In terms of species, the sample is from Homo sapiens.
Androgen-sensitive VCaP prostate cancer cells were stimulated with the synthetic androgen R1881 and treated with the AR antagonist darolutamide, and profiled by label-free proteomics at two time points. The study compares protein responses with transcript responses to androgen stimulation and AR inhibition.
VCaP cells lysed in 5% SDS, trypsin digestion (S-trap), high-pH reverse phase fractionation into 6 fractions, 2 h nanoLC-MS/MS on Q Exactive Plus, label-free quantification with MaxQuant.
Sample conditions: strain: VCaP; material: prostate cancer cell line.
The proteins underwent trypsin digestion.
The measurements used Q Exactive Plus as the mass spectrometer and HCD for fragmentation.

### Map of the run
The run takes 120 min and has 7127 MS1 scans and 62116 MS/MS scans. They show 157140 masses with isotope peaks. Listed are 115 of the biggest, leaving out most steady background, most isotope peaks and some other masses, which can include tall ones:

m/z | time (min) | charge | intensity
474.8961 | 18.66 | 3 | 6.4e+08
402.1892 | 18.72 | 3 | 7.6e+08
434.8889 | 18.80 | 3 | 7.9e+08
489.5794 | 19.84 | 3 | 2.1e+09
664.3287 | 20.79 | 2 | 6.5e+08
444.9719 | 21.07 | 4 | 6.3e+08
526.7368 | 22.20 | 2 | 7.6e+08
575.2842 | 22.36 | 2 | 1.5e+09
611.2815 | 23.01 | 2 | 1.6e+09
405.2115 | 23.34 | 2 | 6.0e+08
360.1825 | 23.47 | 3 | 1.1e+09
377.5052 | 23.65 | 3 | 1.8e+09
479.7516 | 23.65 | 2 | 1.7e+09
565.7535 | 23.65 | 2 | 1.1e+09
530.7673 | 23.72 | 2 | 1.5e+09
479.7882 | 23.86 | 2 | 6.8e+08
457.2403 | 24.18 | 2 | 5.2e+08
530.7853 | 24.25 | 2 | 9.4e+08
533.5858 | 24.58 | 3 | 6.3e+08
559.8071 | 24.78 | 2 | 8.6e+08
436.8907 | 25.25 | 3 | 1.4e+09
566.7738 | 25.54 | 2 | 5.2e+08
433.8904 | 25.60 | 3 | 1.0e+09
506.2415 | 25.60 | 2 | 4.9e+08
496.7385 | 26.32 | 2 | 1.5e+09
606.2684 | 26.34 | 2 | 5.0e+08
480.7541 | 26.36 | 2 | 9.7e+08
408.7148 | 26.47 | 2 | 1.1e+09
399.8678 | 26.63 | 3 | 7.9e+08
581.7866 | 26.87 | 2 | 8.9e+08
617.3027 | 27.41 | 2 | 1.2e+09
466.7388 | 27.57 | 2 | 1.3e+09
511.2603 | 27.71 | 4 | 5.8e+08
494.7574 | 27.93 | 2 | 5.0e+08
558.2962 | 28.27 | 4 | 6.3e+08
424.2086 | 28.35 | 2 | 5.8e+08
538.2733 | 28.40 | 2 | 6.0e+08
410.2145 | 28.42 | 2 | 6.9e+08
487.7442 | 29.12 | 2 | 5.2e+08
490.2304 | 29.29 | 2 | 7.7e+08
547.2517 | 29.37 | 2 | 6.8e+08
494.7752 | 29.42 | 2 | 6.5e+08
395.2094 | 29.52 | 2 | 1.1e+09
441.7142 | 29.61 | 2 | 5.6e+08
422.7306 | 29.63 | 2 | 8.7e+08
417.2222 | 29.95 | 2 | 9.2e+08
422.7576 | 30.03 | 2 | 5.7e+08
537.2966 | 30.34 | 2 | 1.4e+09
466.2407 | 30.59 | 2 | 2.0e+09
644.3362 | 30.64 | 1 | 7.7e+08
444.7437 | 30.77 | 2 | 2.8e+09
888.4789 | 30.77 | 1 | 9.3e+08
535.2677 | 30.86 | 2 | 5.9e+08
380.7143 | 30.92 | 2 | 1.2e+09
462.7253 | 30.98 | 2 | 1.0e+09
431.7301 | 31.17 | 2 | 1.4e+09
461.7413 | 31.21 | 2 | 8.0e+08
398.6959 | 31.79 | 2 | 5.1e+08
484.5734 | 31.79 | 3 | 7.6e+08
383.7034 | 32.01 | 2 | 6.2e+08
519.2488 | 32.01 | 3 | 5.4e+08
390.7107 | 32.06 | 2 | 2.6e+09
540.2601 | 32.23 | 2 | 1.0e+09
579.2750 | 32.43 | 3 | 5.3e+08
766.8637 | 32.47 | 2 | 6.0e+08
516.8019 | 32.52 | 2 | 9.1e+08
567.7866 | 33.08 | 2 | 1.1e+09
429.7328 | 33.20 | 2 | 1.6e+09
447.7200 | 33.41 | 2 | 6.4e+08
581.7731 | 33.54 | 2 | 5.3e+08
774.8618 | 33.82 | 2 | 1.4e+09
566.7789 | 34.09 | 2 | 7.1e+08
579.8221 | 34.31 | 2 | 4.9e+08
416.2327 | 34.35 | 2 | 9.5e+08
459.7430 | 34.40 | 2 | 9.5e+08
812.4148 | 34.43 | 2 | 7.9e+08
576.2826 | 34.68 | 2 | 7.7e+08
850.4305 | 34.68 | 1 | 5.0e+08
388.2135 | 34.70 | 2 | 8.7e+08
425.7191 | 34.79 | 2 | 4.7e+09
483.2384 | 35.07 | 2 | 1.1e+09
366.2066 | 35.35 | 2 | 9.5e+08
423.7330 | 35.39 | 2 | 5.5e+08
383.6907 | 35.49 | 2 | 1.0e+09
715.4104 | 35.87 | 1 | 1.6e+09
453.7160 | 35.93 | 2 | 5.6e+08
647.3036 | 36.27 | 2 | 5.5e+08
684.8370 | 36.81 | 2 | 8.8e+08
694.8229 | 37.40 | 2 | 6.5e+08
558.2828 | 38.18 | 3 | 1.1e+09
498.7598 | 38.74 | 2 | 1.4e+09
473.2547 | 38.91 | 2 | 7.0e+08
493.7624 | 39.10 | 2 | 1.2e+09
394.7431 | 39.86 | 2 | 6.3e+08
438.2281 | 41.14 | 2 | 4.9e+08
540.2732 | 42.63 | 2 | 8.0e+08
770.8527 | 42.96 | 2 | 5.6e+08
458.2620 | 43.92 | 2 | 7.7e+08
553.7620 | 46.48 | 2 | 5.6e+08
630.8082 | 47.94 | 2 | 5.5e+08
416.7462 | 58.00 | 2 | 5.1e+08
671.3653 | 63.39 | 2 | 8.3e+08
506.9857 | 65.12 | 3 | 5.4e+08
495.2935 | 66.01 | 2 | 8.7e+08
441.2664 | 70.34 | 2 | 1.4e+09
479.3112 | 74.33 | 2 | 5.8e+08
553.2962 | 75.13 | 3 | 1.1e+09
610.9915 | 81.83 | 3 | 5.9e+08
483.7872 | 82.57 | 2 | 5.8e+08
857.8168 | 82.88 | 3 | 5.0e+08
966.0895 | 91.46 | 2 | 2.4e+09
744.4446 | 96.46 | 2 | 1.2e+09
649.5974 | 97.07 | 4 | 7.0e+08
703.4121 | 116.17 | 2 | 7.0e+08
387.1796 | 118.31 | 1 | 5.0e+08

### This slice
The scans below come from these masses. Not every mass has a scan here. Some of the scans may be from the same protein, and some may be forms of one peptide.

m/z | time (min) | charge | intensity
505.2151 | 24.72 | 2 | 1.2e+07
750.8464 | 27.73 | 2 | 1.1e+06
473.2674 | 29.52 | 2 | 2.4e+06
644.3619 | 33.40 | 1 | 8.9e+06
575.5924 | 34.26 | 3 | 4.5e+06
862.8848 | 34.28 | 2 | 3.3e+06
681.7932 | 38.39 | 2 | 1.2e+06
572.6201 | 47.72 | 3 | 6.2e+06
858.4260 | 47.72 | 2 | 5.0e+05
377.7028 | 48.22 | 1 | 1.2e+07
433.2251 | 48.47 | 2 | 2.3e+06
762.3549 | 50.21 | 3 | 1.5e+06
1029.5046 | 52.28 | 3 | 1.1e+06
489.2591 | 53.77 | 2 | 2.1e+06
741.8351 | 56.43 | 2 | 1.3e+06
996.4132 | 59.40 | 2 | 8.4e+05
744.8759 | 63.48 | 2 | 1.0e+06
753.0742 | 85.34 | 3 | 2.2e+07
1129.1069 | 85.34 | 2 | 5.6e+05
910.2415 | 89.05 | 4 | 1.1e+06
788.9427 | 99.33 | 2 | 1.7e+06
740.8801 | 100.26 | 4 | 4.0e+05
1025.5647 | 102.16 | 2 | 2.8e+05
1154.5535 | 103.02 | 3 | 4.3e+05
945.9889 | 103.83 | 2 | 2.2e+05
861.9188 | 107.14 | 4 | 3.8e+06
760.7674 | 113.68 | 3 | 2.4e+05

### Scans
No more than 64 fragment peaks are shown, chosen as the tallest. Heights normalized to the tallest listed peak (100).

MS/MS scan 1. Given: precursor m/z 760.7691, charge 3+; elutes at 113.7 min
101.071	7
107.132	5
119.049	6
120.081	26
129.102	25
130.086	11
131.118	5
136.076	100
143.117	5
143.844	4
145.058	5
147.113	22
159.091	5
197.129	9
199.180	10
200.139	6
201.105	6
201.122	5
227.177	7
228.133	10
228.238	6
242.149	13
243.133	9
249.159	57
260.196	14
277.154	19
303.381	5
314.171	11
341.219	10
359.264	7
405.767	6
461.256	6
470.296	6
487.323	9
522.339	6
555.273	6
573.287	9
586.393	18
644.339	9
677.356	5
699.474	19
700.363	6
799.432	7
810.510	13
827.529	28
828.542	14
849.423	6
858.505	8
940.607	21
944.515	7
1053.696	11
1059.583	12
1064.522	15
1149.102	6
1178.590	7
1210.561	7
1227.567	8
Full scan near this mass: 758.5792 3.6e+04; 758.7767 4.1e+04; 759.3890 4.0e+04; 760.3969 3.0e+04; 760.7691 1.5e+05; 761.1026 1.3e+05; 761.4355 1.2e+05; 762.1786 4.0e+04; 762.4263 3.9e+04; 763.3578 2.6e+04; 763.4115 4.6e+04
Leading candidate: YLTDDKLSQYLIQLVQVLK
Assignment confidence: 99%
From: Phosphatidylinositol 4,5-bisphosphate 3-kinase catalytic subunit alpha isoform (PIK3CA, P42336)
Peak assignments: 147.11 = y1; 260.20 = y2; 359.26 = y3; 487.32 = y4; 586.39 = y5; 699.47 = y6; 827.53 = y7; 940.61 = y8; 1053.70 = y9; 277.15 = b2; 849.42 = b7; 1064.52 = b9; 1227.57 = b10; 129.10 = y1-H2O; 130.09 = y1-NH3; 470.30 = y4-NH3; 810.51 = y7-NH3; 1210.56 = b10-NH3; 249.16 = a2; 199.18 = int LI-CO; 200.14 = int VQ-CO; 201.12 = int LS; 227.18 = int LI; 228.13 = int VQ; 242.15 = int IQ; 341.22 = int QLV; 101.07 = immonium Q; 136.08 = immonium Y

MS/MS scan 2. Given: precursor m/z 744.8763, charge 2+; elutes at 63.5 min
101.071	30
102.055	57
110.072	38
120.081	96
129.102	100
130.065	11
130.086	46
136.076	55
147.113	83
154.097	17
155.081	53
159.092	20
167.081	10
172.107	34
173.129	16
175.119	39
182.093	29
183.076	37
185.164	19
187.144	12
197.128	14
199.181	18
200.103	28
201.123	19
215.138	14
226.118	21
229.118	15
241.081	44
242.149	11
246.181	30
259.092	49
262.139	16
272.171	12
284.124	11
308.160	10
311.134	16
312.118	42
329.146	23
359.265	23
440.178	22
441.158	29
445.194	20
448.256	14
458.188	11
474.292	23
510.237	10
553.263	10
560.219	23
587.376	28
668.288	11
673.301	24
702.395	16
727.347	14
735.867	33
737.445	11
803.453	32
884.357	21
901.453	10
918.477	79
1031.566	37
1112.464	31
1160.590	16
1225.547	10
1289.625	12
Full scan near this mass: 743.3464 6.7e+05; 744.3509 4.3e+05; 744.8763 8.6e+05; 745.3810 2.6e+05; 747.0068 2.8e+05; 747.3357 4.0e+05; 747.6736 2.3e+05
Leading candidate: QAEEIDTDLDLVK
Assignment confidence: 99%
From: Protein virilizer homolog (VIRMA, Q69YN4)
Peak assignments: 147.11 = y1; 246.18 = y2; 359.27 = y3; 474.29 = y4; 587.38 = y5; 803.45 = y7; 918.48 = y8; 1031.57 = y9; 200.10 = b2; 329.15 = b3; 458.19 = b4; 129.10 = y1-H2O; 130.09 = y1-NH3; 901.45 = y8-NH3; 182.09 = b2-H2O; 183.08 = b2-NH3; 311.13 = b3-H2O; 312.12 = b3-NH3; 440.18 = b4-H2O; 441.16 = b4-NH3; 553.26 = b5-H2O; 668.29 = b6-H2O; 884.36 = b8-H2O; 1112.46 = b10-H2O; 1225.55 = b11-H2O; 101.07 = a1; 172.11 = a2; 735.87 = prec-H2O(2+); 201.12 = int ID-CO; 229.12 = int ID; 241.08 = int EE-H2O; 259.09 = int EE; 445.19 = int IDTD; 102.06 = immonium E

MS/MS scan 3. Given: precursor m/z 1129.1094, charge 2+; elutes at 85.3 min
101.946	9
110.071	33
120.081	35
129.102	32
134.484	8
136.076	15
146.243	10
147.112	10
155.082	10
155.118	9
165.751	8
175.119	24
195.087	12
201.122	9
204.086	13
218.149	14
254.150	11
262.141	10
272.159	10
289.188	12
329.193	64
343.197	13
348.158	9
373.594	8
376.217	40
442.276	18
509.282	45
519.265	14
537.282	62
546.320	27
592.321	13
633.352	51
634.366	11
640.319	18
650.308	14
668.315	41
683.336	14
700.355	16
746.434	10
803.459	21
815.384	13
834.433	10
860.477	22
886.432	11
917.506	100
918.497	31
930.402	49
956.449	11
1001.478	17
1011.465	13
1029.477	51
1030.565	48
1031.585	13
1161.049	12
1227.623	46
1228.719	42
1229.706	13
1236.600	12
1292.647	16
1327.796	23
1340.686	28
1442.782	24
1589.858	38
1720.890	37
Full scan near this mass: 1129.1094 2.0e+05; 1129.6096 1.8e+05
Leading candidate: ASIAGHMFDVVVIGGGISGLSAAK
Assignment confidence: 99%
From: Amine oxidase [flavin-containing] A (MAOA, P21397)
Peak assignments: 147.11 = y1; 218.15 = y2; 289.19 = y3; 376.22 = y4; 546.32 = y6; 633.35 = y7; 746.43 = y8; 803.46 = y9; 860.48 = y10; 917.51 = y11; 1030.57 = y12; 1228.72 = y14; 1327.80 = y15; 1589.86 = y17; 272.16 = b3; 343.20 = b4; 537.28 = b6; 668.32 = b7; 815.38 = b8; 930.40 = b9; 1029.48 = b10; 1227.62 = b12; 1340.69 = b13; 129.10 = y1-H2O; 201.12 = y2-NH3; 254.15 = b3-H2O; 519.27 = b6-H2O; 650.31 = b7-H2O; 1011.47 = b10-H2O; 509.28 = a6; 640.32 = a7; 1001.48 = a10; 195.09 = int GH; 110.07 = immonium H; 120.08 = immonium F

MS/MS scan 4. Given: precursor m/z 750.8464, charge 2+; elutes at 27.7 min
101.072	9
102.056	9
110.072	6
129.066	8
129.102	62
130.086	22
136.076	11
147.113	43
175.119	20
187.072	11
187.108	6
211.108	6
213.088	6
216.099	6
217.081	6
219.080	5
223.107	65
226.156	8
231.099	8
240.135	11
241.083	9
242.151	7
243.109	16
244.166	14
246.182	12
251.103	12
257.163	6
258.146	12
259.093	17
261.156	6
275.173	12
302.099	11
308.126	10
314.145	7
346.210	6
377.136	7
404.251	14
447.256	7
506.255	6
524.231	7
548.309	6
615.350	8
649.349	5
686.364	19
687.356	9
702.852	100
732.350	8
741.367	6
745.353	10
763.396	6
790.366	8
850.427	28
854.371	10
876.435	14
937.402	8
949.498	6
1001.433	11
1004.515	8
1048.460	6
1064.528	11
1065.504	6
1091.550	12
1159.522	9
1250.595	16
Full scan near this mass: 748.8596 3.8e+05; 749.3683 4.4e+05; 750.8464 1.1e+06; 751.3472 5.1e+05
Leading candidate: SYGEDVSNTTTAQK
Assignment confidence: 99%
From: Protein PML (PML, P29590)
Peak assignments: 147.11 = y1; 275.17 = y2; 346.21 = y3; 447.26 = y4; 548.31 = y5; 649.35 = y6; 763.40 = y7; 850.43 = y8; 949.50 = y9; 1064.53 = y10; 1250.60 = y12; 251.10 = b2; 308.13 = b3; 129.10 = y1-H2O; 130.09 = y1-NH3; 257.16 = y2-H2O; 258.15 = y2-NH3; 223.11 = a2; 302.10 = int GED; 101.07 = immonium Q; 102.06 = immonium E; 136.08 = immonium Y

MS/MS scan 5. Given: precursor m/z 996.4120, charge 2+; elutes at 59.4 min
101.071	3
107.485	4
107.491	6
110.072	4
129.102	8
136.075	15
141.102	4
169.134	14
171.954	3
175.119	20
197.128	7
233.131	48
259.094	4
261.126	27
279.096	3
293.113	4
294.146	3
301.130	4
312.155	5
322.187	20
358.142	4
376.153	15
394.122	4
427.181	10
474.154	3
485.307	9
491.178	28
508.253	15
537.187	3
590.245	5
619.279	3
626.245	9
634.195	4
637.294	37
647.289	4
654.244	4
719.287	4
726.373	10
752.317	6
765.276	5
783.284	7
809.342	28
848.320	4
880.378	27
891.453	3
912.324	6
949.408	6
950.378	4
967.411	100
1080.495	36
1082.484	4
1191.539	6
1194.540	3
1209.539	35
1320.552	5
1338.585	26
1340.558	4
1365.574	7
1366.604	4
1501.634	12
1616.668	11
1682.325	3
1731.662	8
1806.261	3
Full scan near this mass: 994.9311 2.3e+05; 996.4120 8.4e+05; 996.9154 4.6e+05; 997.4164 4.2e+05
Leading candidate: M(+15.99)LDDYEEISAGDEGEFR
Assignment confidence: 99%
From: Cullin-7 (CUL7, Q14999) (or a close relative)
Peak assignments: 175.12 = y1; 322.19 = y2; 508.25 = y4; 637.29 = y5; 752.32 = y6; 809.34 = y7; 880.38 = y8; 967.41 = y9; 1080.50 = y10; 1209.54 = y11; 1338.59 = y12; 1501.63 = y13; 1616.67 = y14; 261.13 = b2; 376.15 = b3; 491.18 = b4; 654.24 = b5; 783.28 = b6; 912.32 = b7; 619.28 = y5-H2O; 949.41 = y9-H2O; 950.38 = y9-NH3; 197.13 = b2-CH4SO; 312.16 = b3-CH4SO; 358.14 = b3-H2O; 427.18 = b4-CH4SO; 590.25 = b5-CH4SO; 719.29 = b6-CH4SO; 765.28 = b6-H2O; 233.13 = a2; 626.25 = a5; 259.09 = int EE; 279.10 = int DY; 293.11 = int YE; 394.12 = int DDY; 136.08 = immonium Y

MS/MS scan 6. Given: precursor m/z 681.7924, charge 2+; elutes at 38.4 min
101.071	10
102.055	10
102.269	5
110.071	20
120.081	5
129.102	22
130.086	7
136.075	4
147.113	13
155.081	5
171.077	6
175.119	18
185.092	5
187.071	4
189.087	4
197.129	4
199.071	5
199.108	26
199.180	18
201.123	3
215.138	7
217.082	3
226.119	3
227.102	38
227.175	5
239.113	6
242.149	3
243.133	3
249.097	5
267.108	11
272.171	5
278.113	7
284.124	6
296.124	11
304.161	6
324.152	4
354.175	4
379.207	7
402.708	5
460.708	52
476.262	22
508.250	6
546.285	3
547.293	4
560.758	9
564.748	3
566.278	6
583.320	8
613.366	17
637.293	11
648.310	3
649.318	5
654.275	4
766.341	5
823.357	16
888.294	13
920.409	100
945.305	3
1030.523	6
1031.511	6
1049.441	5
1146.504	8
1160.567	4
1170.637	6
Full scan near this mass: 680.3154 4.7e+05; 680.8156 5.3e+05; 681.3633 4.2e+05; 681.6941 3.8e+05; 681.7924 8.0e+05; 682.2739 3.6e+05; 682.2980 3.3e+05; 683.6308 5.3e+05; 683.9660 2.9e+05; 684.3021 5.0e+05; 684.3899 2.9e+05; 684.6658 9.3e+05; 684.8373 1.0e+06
Leading candidate: ESPEPGEEEFGR
Assignment confidence: 99%
From: Modulator of apoptosis 1 (MOAP1, Q96BY2)
Peak assignments: 175.12 = y1; 379.21 = y3; 508.25 = y4; 637.29 = y5; 766.34 = y6; 823.36 = y7; 920.41 = y8; 460.71 = y8(2+); 1146.50 = y10; 217.08 = b2; 564.75 = y10-H2O(2+); 199.07 = b2-H2O; 296.12 = b3-H2O; 102.06 = a1; 189.09 = a2; 155.08 = int PG; 185.09 = int SP; 187.07 = int GE; 199.11 = int PE-CO; 227.10 = int PE; 284.12 = int EPG; 324.15 = int PEP; 120.08 = immonium F

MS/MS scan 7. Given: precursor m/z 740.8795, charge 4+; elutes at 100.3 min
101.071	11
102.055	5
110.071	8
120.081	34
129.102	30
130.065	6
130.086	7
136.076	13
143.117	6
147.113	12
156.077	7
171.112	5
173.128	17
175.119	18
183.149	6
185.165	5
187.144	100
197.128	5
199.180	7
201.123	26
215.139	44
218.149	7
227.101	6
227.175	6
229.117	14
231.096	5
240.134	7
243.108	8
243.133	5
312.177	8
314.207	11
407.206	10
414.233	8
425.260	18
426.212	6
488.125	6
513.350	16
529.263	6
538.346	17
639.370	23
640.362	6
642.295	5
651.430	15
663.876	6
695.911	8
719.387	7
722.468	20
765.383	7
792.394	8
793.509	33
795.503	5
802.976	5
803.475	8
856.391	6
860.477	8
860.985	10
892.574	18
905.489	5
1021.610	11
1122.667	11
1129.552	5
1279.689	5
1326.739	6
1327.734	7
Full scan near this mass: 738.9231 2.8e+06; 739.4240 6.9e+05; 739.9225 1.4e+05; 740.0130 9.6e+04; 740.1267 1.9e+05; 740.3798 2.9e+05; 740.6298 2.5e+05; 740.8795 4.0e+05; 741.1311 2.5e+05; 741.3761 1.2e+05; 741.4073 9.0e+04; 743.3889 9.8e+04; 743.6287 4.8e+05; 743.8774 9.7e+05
Leading candidate: not identified

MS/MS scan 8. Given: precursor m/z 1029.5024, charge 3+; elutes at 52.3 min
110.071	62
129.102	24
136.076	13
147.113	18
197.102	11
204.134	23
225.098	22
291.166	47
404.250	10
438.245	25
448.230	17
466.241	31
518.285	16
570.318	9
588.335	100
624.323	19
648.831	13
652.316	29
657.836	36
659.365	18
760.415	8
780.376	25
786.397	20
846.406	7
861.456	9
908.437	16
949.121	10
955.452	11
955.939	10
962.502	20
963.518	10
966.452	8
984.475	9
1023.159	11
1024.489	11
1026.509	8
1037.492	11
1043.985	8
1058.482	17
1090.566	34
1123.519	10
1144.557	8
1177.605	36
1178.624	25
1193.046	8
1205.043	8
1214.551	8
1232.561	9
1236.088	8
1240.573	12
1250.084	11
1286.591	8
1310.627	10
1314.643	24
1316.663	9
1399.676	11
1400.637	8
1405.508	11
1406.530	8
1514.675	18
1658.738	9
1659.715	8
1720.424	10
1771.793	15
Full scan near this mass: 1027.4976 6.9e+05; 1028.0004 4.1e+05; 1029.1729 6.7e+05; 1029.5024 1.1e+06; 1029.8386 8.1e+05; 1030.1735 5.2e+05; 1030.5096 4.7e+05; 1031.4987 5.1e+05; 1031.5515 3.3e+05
Leading candidate: AAVSHWQQQSYLDSGIHSGATTTAPSLSGK selected as M+1
Assignment confidence: 90%
From: Catenin beta-1 (CTNNB1, P35222)
Peak assignments: 147.11 = y1; 204.13 = y2; 291.17 = y3; 404.25 = y4; 588.34 = y6; 659.37 = y7; 760.42 = y8; 861.46 = y9; 962.50 = y10; 1090.57 = y12; 1177.61 = y13; 1314.64 = y14; 657.84 = y14(2+); 786.40 = y17(2+); 1310.63 = y25(2+); 466.24 = b5; 652.32 = b6; 780.38 = b7; 908.44 = b8; 1123.52 = b10; 1286.59 = b11; 1399.68 = b12; 1514.68 = b13; 1658.74 = b15; 129.10 = y1-H2O; 570.32 = y6-H2O; 648.83 = y14-H2O(2+); 1144.56 = y23-H2O(2+); 448.23 = b5-H2O; 1205.04 = b23-H2O(2+); 1240.57 = b24-H2O(2+); 438.25 = a5; 624.32 = a6; 1023.16 = prec-H2O(3+); 197.10 = int SH-CO; 225.10 = int SH; 110.07 = immonium H; 136.08 = immonium Y

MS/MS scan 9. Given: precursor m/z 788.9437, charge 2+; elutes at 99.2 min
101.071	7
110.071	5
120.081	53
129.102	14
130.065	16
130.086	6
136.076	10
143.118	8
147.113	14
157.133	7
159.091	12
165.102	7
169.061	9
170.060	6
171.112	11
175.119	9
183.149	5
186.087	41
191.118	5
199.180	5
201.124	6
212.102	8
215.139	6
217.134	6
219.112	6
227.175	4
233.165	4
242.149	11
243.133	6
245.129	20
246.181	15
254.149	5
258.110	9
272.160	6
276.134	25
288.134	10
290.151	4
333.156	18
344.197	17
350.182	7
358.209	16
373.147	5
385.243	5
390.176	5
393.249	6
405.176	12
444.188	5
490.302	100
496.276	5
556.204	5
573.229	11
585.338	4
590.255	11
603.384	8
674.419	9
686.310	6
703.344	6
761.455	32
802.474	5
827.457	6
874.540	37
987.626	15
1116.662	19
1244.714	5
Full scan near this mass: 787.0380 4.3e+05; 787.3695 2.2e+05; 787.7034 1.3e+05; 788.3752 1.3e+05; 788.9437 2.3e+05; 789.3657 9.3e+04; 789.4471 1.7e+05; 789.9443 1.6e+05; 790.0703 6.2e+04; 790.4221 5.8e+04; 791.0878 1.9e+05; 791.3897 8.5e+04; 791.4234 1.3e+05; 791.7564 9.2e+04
Leading candidate: ANFQEIISALPFVK
Assignment confidence: 99%
From: Protein TANC1 (TANC1, Q9C0D5)
Peak assignments: 147.11 = y1; 246.18 = y2; 393.25 = y3; 490.30 = y4; 603.38 = y5; 674.42 = y6; 761.46 = y7; 874.54 = y8; 987.63 = y9; 1116.66 = y10; 1244.71 = y11; 186.09 = b2; 333.16 = b3; 590.26 = b5; 703.34 = b6; 129.10 = y1-H2O; 130.09 = y1-NH3; 169.06 = b2-NH3; 444.19 = b4-NH3; 573.23 = b5-NH3; 686.31 = b6-NH3; 199.18 = int II-CO; 201.12 = int IS; 215.14 = int EI-CO; 217.13 = int PF-CO; 227.18 = int II; 243.13 = int EI; 245.13 = int PF; 254.15 = int ISA-H2O; 258.11 = int QE; 272.16 = int ISA; 276.13 = int FQ; 344.20 = int PFV; 385.24 = int IISA; 390.18 = int NFQ; 405.18 = int FQE; 101.07 = immonium Q; 120.08 = immonium F

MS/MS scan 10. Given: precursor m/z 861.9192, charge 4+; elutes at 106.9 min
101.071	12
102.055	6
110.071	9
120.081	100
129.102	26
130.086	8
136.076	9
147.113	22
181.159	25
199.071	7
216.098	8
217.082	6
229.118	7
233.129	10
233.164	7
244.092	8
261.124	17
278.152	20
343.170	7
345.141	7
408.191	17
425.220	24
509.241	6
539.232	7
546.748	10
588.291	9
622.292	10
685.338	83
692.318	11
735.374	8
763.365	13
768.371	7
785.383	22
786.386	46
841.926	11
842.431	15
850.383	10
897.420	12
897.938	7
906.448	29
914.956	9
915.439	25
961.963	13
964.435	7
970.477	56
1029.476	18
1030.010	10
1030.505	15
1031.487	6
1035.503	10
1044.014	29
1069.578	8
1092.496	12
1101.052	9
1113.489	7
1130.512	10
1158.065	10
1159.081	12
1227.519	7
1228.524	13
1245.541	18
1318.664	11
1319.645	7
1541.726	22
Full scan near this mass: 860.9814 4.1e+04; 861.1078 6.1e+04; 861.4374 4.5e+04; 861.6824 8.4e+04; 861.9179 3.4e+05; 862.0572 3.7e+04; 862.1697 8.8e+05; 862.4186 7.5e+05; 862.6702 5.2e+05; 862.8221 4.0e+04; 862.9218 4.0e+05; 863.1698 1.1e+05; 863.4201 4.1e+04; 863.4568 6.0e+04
Leading candidate: KASFEEASNQLINHIEQFLDTNETPYFMK
Assignment confidence: 99%
From: X-ray repair cross-complementing protein 5 (XRCC5, P13010)
Peak assignments: 147.11 = y1; 278.15 = y2; 425.22 = y3; 588.29 = y4; 685.34 = y5; 343.17 = y5(2+); 786.39 = y6; 915.44 = y7; 1029.48 = y8; 1130.51 = y9; 1245.54 = y10; 692.32 = b6; 763.37 = b7; 850.38 = b8; 964.44 = b9; 1092.50 = b10; 546.75 = b10(2+); 1318.66 = b12; 785.38 = b14(2+); 841.93 = b15(2+); 906.45 = b16(2+); 970.48 = b17(2+); 1044.01 = b18(2+); 1158.07 = b20(2+); 129.10 = y1-H2O; 130.09 = y1-NH3; 261.12 = y2-NH3; 408.19 = y3-NH3; 768.37 = y6-H2O; 897.42 = y7-H2O; 1113.49 = y9-NH3; 1227.52 = y10-H2O; 1228.52 = y10-NH3; 897.94 = b16-NH3(2+); 961.96 = b17-NH3(2+); 1035.50 = b18-NH3(2+); 199.07 = int DT-H2O; 216.10 = int TN; 217.08 = int DT; 229.12 = int LD; 244.09 = int NE; 345.14 = int TNE; 509.24 = int TPYF; 539.23 = int PYFM; 101.07 = immonium Q; 102.06 = immonium E; 110.07 = immonium H; 120.08 = immonium F; 136.08 = immonium Y; 842.43 = b15(2+) iso1

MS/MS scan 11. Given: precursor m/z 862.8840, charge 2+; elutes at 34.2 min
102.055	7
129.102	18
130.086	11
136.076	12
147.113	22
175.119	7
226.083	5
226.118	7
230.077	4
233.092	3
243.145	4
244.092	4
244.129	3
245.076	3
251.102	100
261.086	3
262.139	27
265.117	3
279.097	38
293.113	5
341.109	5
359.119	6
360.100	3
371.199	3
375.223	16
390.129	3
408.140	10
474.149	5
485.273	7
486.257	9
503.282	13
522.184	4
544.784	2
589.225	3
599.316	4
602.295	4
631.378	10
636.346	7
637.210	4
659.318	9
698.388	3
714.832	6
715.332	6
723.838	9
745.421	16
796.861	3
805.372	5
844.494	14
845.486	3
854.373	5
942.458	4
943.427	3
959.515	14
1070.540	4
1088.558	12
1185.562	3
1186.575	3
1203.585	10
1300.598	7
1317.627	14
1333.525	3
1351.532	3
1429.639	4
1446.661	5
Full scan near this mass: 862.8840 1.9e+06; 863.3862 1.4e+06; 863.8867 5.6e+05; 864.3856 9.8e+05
Leading candidate: DYENDEDVNKQLDK
Assignment confidence: 99%
From: Trafficking protein particle complex subunit 3 (TRAPPC3, O43617)
Peak assignments: 147.11 = y1; 262.14 = y2; 375.22 = y3; 503.28 = y4; 631.38 = y5; 745.42 = y6; 844.49 = y7; 959.52 = y8; 1088.56 = y9; 544.78 = y9(2+); 1203.59 = y10; 602.30 = y10(2+); 1317.63 = y11; 659.32 = y11(2+); 1446.66 = y12; 723.84 = y12(2+); 805.37 = y13(2+); 279.10 = b2; 408.14 = b3; 522.18 = b4; 637.21 = b5; 129.10 = y1-H2O; 130.09 = y1-NH3; 244.13 = y2-H2O; 485.27 = y4-H2O; 486.26 = y4-NH3; 1070.54 = y9-H2O; 1300.60 = y11-NH3; 1429.64 = y12-NH3; 714.83 = y12-H2O(2+); 715.33 = y12-NH3(2+); 796.86 = y13-NH3(2+); 261.09 = b2-H2O; 390.13 = b3-H2O; 1333.53 = b11-NH3; 251.10 = a2; 854.37 = prec-NH3(2+); 226.08 = int EN-H2O; 230.08 = int ND; 243.15 = int NK; 244.09 = int EN; 245.08 = int DE; 265.12 = int YE-CO; 293.11 = int YE; 341.11 = int END-H2O; 359.12 = int END; 474.15 = int NDED; 102.06 = immonium E; 136.08 = immonium Y

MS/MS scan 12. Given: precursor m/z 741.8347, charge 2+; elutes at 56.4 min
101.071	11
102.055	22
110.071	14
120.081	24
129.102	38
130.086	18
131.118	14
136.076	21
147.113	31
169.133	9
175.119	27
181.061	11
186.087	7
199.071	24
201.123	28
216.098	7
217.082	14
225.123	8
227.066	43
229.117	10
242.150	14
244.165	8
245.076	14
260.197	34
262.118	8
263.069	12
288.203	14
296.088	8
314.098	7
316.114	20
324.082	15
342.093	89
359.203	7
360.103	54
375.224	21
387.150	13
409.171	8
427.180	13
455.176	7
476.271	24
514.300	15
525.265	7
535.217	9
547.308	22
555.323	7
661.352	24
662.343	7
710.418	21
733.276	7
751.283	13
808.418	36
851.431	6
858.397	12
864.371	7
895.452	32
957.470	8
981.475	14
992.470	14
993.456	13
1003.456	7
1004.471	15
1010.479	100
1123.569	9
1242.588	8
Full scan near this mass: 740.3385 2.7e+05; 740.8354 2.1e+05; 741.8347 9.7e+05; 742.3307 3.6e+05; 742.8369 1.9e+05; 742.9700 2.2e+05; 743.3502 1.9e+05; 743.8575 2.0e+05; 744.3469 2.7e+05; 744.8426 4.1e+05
Leading candidate: EDDLN(+0.98)SFNATDLK
Assignment confidence: 99%
From: Leukotriene A-4 hydrolase (LTA4H, P09960)
Peak assignments: 147.11 = y1; 260.20 = y2; 375.22 = y3; 476.27 = y4; 547.31 = y5; 661.35 = y6; 808.42 = y7; 895.45 = y8; 1010.48 = y9; 1123.57 = y10; 245.08 = b2; 360.10 = b3; 129.10 = y1-H2O; 130.09 = y1-NH3; 992.47 = y9-H2O; 993.46 = y9-NH3; 227.07 = b2-H2O; 342.09 = b3-H2O; 455.18 = b4-H2O; 102.06 = a1; 217.08 = a2; 186.09 = int NA; 201.12 = int DL-CO; 229.12 = int DL; 262.12 = int FN; 120.08 = immonium F

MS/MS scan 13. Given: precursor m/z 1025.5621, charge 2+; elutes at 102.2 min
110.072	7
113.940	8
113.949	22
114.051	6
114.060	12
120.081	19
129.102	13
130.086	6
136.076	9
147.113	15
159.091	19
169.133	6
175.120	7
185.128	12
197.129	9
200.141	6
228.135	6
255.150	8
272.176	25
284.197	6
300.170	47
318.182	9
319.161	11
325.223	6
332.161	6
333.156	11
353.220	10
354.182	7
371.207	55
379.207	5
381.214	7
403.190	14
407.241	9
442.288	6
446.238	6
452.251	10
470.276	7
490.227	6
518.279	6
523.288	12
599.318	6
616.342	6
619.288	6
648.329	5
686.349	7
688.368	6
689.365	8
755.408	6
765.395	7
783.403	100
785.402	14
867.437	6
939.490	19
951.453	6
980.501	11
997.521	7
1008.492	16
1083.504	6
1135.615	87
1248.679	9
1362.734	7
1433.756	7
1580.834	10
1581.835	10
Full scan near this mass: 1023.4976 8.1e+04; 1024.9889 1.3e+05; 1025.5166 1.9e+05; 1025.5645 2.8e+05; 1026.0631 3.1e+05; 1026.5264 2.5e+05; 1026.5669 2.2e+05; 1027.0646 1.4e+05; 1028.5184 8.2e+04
Leading candidate: WLAVFANLPVGVPYAASFK
Assignment confidence: 99%
From: Sphingolipid delta(4)-desaturase/C4-monooxygenase DES2 (DEGS2, Q6QHC5)
Peak assignments: 147.11 = y1; 381.21 = y3; 452.25 = y4; 523.29 = y5; 686.35 = y6; 783.40 = y7; 939.49 = y9; 1135.62 = y11; 1362.73 = y13; 1580.83 = y15; 300.17 = b2; 371.21 = b3; 470.28 = b4; 129.10 = y1-H2O; 130.09 = y1-NH3; 765.40 = y7-H2O; 616.34 = y12-NH3(2+); 785.40 = b7-NH3; 1581.84 = b15-NH3; 272.18 = a2; 169.13 = int PV-CO; 185.13 = int LA; 197.13 = int PV; 200.14 = int NL-CO; 228.14 = int NL; 284.20 = int LAV; 318.18 = int AVF; 332.16 = int PYA; 333.16 = int FAN; 353.22 = int PVGV; 446.24 = int FANL; 490.23 = int PYAAS; 120.08 = immonium F; 136.08 = immonium Y; 159.09 = immonium W

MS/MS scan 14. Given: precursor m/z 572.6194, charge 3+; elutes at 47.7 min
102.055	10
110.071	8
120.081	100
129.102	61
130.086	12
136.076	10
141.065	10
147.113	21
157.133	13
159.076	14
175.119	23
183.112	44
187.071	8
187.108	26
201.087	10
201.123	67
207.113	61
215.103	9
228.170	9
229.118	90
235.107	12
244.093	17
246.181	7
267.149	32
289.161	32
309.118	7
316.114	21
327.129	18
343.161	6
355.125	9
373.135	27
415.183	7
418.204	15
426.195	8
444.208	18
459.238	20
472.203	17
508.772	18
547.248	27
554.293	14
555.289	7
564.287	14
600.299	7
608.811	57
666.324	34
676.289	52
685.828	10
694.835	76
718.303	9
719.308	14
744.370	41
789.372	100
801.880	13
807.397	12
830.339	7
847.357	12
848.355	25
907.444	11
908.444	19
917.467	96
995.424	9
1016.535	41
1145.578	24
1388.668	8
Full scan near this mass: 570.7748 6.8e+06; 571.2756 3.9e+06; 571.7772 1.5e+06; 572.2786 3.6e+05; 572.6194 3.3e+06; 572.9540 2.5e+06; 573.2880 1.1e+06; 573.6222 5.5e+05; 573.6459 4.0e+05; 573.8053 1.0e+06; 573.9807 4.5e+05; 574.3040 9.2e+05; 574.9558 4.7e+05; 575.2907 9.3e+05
Leading candidate: LDVGN(+0.98)AEVKLEEENR
Assignment confidence: 99%
From: B-cell receptor-associated protein 31 (BCAP31, P51572)
Peak assignments: 175.12 = y1; 289.16 = y2; 418.20 = y3; 547.25 = y4; 676.29 = y5; 789.37 = y6; 917.47 = y7; 459.24 = y7(2+); 1016.54 = y8; 508.77 = y8(2+); 1145.58 = y9; 608.81 = y10(2+); 666.32 = y11(2+); 1388.67 = y12; 694.84 = y12(2+); 744.37 = y13(2+); 801.88 = y14(2+); 229.12 = b2; 564.29 = y9-H2O(2+); 600.30 = y10-NH3(2+); 685.83 = y12-H2O(2+); 201.12 = a2; 159.08 = int N(+0.98)A-CO; 187.07 = int N(+0.98)A; 187.11 = int DV-CO; 201.09 = int AE; 215.10 = int DV; 228.17 = int VK; 244.09 = int EN; 316.11 = int N(+0.98)AE; 343.16 = int VGN(+0.98)A; 355.13 = int EEN-H2O; 373.14 = int EEN; 415.18 = int N(+0.98)AEV; 102.06 = immonium E

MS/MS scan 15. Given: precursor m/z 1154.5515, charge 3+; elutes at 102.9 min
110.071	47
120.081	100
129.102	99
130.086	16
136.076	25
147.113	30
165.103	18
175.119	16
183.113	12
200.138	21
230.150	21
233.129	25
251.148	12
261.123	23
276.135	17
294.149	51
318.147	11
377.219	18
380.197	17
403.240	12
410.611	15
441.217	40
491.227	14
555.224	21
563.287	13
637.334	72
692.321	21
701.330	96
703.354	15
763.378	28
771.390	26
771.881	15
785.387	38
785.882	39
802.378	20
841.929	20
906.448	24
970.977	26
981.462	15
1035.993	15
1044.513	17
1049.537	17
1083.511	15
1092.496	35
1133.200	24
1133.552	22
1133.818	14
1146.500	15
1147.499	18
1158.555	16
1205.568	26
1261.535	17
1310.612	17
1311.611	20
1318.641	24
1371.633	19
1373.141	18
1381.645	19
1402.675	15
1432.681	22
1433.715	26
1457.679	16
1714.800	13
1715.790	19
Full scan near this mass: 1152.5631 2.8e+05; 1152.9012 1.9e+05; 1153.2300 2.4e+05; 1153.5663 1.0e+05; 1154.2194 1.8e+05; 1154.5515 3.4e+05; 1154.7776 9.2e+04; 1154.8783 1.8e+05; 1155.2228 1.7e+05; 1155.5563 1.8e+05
Relative to scan 10, this peptide measures about 16.98 Da heavier. Recurring here: scan 10's b6, b10, b12, b14(2+), b15(2+), b16(2+) and y1.
Leading candidate: KASFEEASNQLINHIEQ(+0.98)FLDTNETPYFM(+15.99)K
Assignment confidence: 80%
Competing matches: KASFEEASNQLINHIEQFLDTNETPYFM(+15.99)K selected as M+1 20%
Either deamidation, or the instrument picked a heavier isotope.
From: X-ray repair cross-complementing protein 5 (XRCC5, P13010)
Peak assignments (top candidate): 147.11 = y1; 294.15 = y2; 441.22 = y3; 701.33 = y5; 802.38 = y6; 1146.50 = y9; 1261.54 = y10; 200.14 = b2; 563.29 = b5; 692.32 = b6; 1092.50 = b10; 1205.57 = b11; 1318.64 = b12; 1432.68 = b13; 785.39 = b14(2+); 841.93 = b15(2+); 906.45 = b16(2+); 970.98 = b17(2+); 1044.51 = b18(2+); 1158.56 = b20(2+); 129.10 = y1-H2O; 130.09 = y1-NH3; 230.15 = y2-CH4SO; 276.14 = y2-H2O; 377.22 = y3-CH4SO; 637.33 = y5-CH4SO; 981.46 = y8-CH4SO; 183.11 = b2-NH3; 1035.99 = b18-NH3(2+); 233.13 = int PY-CO; 251.15 = int HI; 261.12 = int PY; 555.22 = int PYFM(+15.99); 110.07 = immonium H; 120.08 = immonium F; 136.08 = immonium Y; 785.88 = b14(2+) iso1; 1147.50 = y9 iso1

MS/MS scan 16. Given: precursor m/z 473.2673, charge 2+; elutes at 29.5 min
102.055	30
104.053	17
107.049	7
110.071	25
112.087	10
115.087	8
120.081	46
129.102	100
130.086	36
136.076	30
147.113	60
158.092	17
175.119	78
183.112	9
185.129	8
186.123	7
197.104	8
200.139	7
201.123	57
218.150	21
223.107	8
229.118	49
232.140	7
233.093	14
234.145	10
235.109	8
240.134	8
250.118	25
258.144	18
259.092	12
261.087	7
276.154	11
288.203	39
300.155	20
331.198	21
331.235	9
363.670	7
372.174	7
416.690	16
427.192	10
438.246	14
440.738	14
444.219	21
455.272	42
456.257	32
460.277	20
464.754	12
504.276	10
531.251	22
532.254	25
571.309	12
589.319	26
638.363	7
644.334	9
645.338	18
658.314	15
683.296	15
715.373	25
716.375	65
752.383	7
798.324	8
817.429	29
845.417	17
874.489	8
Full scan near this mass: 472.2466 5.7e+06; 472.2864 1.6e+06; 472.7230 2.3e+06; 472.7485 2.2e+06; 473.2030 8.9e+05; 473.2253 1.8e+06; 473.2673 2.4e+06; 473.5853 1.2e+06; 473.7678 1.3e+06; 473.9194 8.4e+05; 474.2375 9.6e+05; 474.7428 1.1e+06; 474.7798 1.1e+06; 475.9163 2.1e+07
Leading candidate: KGIEELEK
Assignment confidence: 80%
Competing matches: KIDLEAEK 10%
The fragments do not clearly separate these candidates.
From: Spastin (SPAST, Q9UBP0), if the peptide is right
Peak assignments (top candidate): 147.11 = y1; 276.15 = y2; 817.43 = y7; 186.12 = b2; 129.10 = y1-H2O; 130.09 = y1-NH3; 258.14 = y2-H2O; 464.75 = prec-NH3(2+); 102.06 = immonium E

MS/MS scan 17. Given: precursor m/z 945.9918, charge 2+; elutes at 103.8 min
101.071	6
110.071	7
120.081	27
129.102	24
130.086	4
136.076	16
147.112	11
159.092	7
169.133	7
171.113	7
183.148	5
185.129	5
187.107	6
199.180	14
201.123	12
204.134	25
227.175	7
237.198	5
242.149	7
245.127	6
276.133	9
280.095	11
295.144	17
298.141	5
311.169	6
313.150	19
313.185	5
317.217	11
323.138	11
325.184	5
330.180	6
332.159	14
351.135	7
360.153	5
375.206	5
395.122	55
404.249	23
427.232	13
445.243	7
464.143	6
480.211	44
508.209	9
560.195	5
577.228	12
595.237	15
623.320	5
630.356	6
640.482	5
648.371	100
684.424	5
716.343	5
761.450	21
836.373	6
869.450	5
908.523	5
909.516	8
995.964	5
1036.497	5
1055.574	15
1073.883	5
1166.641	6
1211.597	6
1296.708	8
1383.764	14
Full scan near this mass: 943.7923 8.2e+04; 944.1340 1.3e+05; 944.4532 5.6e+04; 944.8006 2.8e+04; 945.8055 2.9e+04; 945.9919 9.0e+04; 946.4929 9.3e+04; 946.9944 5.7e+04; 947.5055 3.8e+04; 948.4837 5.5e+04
Leading candidate: KC(+47.98)DISLQFFLPFSLGK
Assignment confidence: 45%
From: X-ray repair cross-complementing protein 5 (XRCC5, P13010), if the peptide is right
Peak assignments: 147.11 = y1; 204.13 = y2; 317.22 = y3; 404.25 = y4; 648.37 = y6; 761.45 = y7; 908.52 = y8; 1383.76 = y12; 280.10 = b2; 395.12 = b3; 508.21 = b4; 595.24 = b5; 836.37 = b7; 129.10 = y1-H2O; 130.09 = y1-NH3; 187.11 = y2-NH3; 630.36 = y6-H2O; 577.23 = b5-H2O; 480.21 = a4; 171.11 = int LG; 201.12 = int IS; 242.15 = int LQ; 245.13 = int PF; 276.13 = int QF; 295.14 = int FF; 332.16 = int PFS; 445.24 = int LPFS; 101.07 = immonium Q; 120.08 = immonium F

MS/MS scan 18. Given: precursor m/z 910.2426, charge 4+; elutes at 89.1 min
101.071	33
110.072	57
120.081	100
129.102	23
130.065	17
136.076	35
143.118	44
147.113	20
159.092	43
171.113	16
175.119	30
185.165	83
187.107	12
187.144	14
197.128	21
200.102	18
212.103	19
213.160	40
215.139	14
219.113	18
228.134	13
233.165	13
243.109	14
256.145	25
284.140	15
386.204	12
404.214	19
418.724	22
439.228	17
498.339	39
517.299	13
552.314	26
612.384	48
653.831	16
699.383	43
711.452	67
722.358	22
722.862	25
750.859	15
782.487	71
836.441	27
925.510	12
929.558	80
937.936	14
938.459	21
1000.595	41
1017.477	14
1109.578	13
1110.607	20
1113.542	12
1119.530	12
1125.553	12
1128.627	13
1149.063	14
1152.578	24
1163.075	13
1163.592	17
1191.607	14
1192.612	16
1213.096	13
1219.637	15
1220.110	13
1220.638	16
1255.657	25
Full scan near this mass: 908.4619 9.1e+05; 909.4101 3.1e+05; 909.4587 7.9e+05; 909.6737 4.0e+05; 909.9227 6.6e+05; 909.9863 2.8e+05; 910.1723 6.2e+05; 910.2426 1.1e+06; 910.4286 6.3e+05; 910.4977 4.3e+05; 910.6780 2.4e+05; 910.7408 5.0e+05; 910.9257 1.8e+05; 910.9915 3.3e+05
Leading candidate: VIGTLEEVHM(+15.99)PQNGINHPGITALAQAFAVNPLLR selected as M+1
Assignment confidence: 60%
Competing matches: VIGTLEEVHM(+15.99)PQN(+0.98)GINHPGITALAQAFAVNPLLR 25%; VIGTLEEVHM(+15.99)PQNGIN(+0.98)HPGITALAQAFAVNPLLR 5%
From: Ran GTPase-activating protein 1 (RANGAP1, P46060)
Peak assignments (top candidate): 175.12 = y1; 498.34 = y4; 612.38 = y5; 711.45 = y6; 782.49 = y7; 929.56 = y8; 1000.60 = y9; 213.16 = b2; 1125.55 = b10; 1163.08 = b22(2+); 1219.64 = b23(2+); 185.17 = a2; 143.12 = int IG-CO; 171.11 = int IG; 187.14 = int TL-CO; 197.13 = int TL-H2O; 200.10 = int AQ; 212.10 = int NP; 215.14 = int TL; 219.11 = int AF; 228.13 = int IN; 243.11 = int QN; 101.07 = immonium Q; 110.07 = immonium H; 120.08 = immonium F

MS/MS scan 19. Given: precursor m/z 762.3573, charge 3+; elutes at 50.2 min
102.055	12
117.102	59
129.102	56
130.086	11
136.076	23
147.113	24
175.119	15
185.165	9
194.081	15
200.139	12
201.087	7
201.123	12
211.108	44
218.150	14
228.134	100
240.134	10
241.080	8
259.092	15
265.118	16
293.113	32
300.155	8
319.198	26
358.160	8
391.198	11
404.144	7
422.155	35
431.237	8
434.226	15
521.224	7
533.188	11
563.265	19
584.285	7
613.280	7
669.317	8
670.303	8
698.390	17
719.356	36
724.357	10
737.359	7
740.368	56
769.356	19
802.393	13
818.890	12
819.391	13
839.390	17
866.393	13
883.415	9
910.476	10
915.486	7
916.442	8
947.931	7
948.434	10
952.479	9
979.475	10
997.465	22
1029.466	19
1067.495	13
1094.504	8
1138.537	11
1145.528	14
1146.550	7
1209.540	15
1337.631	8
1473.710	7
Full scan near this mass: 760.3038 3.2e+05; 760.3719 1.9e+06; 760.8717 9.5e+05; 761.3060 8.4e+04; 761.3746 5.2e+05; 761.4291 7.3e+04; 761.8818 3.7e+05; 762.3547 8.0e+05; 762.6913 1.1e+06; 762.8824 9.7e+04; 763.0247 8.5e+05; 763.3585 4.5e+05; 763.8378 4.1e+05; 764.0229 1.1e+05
Leading candidate: VQYEEVAEKDDLM(+15.99)GVEDTAK
Assignment confidence: 99%
From: Vacuolar protein sorting-associated protein 52 homolog (VPS52, Q8N1B4)
Peak assignments: 147.11 = y1; 218.15 = y2; 319.20 = y3; 434.23 = y4; 563.27 = y5; 719.36 = y7; 866.39 = y8; 979.48 = y9; 1094.50 = y10; 1209.54 = y11; 1337.63 = y12; 669.32 = y12(2+); 769.36 = y14(2+); 818.89 = y15(2+); 883.42 = y16(2+); 947.93 = y17(2+); 1029.47 = y18(2+); 228.13 = b2; 391.20 = b3; 819.39 = b7; 948.43 = b8; 129.10 = y1-H2O; 130.09 = y1-NH3; 201.12 = y2-NH3; 802.39 = y8-CH4SO; 1145.53 = y11-CH4SO; 1473.71 = y14-CH4SO; 737.36 = y14-CH4SO(2+); 997.47 = y18-CH4SO(2+); 211.11 = b2-NH3; 200.14 = a2; 201.09 = int AE; 241.08 = int EE-H2O; 259.09 = int EE; 265.12 = int YE-CO; 293.11 = int YE; 300.16 = int EVA; 358.16 = int EEV; 404.14 = int YEE-H2O; 422.16 = int YEE; 521.22 = int YEEV; 102.06 = immonium E; 136.08 = immonium Y

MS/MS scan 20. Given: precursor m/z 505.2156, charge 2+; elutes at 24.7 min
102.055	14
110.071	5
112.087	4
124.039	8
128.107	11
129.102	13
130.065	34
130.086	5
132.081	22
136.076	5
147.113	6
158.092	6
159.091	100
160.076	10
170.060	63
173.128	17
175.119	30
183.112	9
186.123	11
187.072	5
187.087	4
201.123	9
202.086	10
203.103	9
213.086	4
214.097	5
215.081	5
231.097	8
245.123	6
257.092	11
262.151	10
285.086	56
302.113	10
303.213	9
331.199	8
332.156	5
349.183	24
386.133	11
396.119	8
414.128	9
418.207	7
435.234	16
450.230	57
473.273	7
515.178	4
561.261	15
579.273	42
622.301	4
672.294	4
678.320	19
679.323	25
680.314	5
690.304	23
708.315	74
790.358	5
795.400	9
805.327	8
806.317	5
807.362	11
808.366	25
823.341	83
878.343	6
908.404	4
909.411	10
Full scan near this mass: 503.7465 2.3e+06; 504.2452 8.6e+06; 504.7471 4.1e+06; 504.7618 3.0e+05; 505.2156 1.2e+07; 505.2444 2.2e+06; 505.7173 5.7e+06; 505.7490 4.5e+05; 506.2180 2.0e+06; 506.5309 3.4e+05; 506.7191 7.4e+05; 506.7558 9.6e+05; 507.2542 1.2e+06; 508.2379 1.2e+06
Leading candidate: WDEETSSR
Assignment confidence: 99%
From: 1-phosphatidylinositol 4,5-bisphosphate phosphodiesterase beta-3 (PLCB3, Q01970)
Peak assignments: 175.12 = y1; 262.15 = y2; 349.18 = y3; 450.23 = y4; 579.27 = y5; 708.32 = y6; 823.34 = y7; 302.11 = b2; 158.09 = y1-NH3; 245.12 = y2-NH3; 332.16 = y3-NH3; 561.26 = y5-H2O; 690.30 = y6-H2O; 805.33 = y7-H2O; 806.32 = y7-NH3; 203.10 = int ET-CO; 213.09 = int ET-H2O; 231.10 = int ET; 102.06 = immonium E; 112.09 = immonium R-NH3; 159.09 = immonium W
Likely also present: VTEGGEPYR, 2+, precursor 504.24. Ions: 201.12 = b2; 435.23 = y3; 678.32 = y6; 807.36 = y7; 908.40 = y8

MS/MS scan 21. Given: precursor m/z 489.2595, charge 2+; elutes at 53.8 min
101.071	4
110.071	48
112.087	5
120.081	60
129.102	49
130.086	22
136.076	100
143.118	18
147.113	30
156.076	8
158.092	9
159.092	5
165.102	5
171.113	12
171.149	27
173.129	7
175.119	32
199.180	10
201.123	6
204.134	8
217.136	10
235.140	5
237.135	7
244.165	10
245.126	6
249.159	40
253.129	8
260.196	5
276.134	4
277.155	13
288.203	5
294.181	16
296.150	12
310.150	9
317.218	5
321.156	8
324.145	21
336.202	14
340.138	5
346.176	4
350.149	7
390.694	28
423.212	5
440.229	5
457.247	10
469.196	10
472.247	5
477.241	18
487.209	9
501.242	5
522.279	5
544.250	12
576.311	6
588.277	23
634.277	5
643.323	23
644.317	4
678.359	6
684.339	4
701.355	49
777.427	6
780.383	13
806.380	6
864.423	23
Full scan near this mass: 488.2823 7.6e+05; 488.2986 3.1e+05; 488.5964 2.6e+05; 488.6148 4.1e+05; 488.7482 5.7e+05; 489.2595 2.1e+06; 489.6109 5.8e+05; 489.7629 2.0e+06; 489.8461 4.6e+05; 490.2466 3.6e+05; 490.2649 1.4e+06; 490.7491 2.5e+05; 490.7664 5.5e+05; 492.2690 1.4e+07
Leading candidate: IYLSYYR
Assignment confidence: 99%
From: Vacuolar protein sorting-associated protein 52 homolog (VPS52, Q8N1B4)
Peak assignments: 175.12 = y1; 501.24 = y3; 588.28 = y4; 701.36 = y5; 864.42 = y6; 277.16 = b2; 158.09 = y1-NH3; 321.16 = y2-NH3; 684.34 = y5-NH3; 249.16 = a2; 112.09 = immonium R-NH3; 136.08 = immonium Y

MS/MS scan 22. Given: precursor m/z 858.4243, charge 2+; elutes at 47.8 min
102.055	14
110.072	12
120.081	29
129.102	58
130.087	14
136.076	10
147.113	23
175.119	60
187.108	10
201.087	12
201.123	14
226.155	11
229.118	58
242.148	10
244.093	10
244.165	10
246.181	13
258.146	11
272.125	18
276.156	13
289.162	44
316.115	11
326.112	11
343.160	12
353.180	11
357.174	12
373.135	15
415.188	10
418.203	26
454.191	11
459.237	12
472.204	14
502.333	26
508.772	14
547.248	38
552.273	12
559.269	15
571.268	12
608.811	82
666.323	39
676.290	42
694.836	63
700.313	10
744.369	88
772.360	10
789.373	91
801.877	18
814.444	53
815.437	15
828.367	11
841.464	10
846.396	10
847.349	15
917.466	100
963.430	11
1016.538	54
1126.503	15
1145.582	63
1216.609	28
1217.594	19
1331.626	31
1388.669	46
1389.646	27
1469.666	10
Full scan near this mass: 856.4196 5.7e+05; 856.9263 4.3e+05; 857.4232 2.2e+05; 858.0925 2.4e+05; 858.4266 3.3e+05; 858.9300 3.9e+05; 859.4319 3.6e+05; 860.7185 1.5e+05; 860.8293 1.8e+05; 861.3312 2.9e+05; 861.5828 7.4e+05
The same neutral mass as scan 14, in a different charge state and at about the same time. Recurring here: scan 14's y8(2+), y9, y10(2+), y11(2+), y12, y12(2+), y13(2+) and y14(2+).
Leading candidate: LDVGN(+0.98)AEVKLEEENR
Assignment confidence: 98%
From: B-cell receptor-associated protein 31 (BCAP31, P51572)
Peak assignments: 175.12 = y1; 289.16 = y2; 418.20 = y3; 547.25 = y4; 676.29 = y5; 789.37 = y6; 917.47 = y7; 459.24 = y7(2+); 1016.54 = y8; 508.77 = y8(2+); 1145.58 = y9; 1216.61 = y10; 608.81 = y10(2+); 1331.63 = y11; 666.32 = y11(2+); 1388.67 = y12; 694.84 = y12(2+); 744.37 = y13(2+); 801.88 = y14(2+); 229.12 = b2; 571.27 = b6; 700.31 = b7; 201.12 = a2; 201.09 = int AE; 244.09 = int EN; 272.13 = int DVG; 316.12 = int N(+0.98)AE; 343.16 = int VGN(+0.98)A; 373.14 = int EEN; 102.06 = immonium E

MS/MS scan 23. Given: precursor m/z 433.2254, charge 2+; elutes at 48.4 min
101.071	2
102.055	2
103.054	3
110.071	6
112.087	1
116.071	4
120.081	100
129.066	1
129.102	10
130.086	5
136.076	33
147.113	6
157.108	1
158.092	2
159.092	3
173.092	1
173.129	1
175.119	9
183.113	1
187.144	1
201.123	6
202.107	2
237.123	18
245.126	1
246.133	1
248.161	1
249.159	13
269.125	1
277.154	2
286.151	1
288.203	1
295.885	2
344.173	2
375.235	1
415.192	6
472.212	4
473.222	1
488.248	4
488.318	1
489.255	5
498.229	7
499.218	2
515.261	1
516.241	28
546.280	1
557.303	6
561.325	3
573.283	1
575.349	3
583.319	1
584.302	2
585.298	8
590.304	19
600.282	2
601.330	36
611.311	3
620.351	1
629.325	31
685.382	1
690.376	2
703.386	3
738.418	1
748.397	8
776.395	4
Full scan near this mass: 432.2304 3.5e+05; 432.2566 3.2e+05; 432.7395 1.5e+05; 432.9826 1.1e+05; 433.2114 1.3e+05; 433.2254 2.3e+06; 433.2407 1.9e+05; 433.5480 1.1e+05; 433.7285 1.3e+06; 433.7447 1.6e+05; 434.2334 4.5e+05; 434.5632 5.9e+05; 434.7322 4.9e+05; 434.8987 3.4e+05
Leading candidate: REETIFA
Assignment confidence: 98%
From: Probable ATP-dependent RNA helicase DDX23 (DDX23, Q9BUQ8)
Peak assignments: 237.12 = y2; 286.15 = b2; 415.19 = b3; 516.24 = b4; 629.33 = b5; 776.40 = b6; 269.13 = b2-NH3; 498.23 = b4-H2O; 499.22 = b4-NH3; 611.31 = b5-H2O; 488.25 = a4; 601.33 = a5; 748.40 = a6; 473.22 = int EETI; 102.06 = immonium E; 112.09 = immonium R-NH3; 120.08 = immonium F

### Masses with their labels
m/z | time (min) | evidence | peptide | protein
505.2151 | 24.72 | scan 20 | WDEETSSR | PLCB3
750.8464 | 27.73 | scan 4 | SYGEDVSNTTTAQK | PML
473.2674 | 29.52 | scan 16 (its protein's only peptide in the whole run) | KGIEELEK (uncertain) | SPAST, if the peptide is right (rests on one peptide)
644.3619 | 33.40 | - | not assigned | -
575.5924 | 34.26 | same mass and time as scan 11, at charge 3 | DYENDEDVNKQLDK | TRAPPC3
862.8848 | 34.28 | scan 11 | DYENDEDVNKQLDK | TRAPPC3
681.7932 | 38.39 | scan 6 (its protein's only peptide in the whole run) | ESPEPGEEEFGR | MOAP1 (rests on one peptide)
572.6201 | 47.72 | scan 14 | LDVGN(+0.98)AEVKLEEENR | BCAP31
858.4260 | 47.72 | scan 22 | LDVGN(+0.98)AEVKLEEENR | BCAP31
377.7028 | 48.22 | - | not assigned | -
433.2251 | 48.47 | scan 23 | REETIFA | DDX23
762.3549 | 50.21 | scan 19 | VQYEEVAEKDDLM(+15.99)GVEDTAK | VPS52
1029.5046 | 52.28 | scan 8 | AAVSHWQQQSYLDSGIHSGATTTAPSLSGK selected as M+1 | CTNNB1
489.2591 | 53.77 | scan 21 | IYLSYYR | VPS52
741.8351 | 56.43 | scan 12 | EDDLN(+0.98)SFNATDLK | LTA4H
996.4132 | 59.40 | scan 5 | M(+15.99)LDDYEEISAGDEGEFR | CUL7 (or a close relative)
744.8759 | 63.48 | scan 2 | QAEEIDTDLDLVK | VIRMA
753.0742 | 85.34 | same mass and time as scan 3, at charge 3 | ASIAGHMFDVVVIGGGISGLSAAK | MAOA
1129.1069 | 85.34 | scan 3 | ASIAGHMFDVVVIGGGISGLSAAK | MAOA
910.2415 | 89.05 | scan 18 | VIGTLEEVHM(+15.99)PQNGINHPGITALAQAFAVNPLLR selected as M+1 (modification uncertain) | RANGAP1
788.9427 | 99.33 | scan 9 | ANFQEIISALPFVK | TANC1
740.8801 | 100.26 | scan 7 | not assigned | -
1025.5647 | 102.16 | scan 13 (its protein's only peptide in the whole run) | WLAVFANLPVGVPYAASFK | DEGS2 (rests on one peptide)
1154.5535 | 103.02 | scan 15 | KASFEEASNQLINHIEQ(+0.98)FLDTNETPYFM(+15.99)K (uncertain) | XRCC5
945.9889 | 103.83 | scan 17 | KC(+47.98)DISLQFFLPFSLGK (only a guess) | XRCC5, if the peptide is right
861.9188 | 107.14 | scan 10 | KASFEEASNQLINHIEQFLDTNETPYFMK | XRCC5
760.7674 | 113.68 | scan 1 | YLTDDKLSQYLIQLVQVLK | PIK3CA

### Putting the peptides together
- Scans 19 and 21: 2 peptides of Vacuolar protein sorting-associated protein 52 homolog (VPS52, Q8N1B4). These scans cover residues 295-301 and 310-329 of its 723 residues.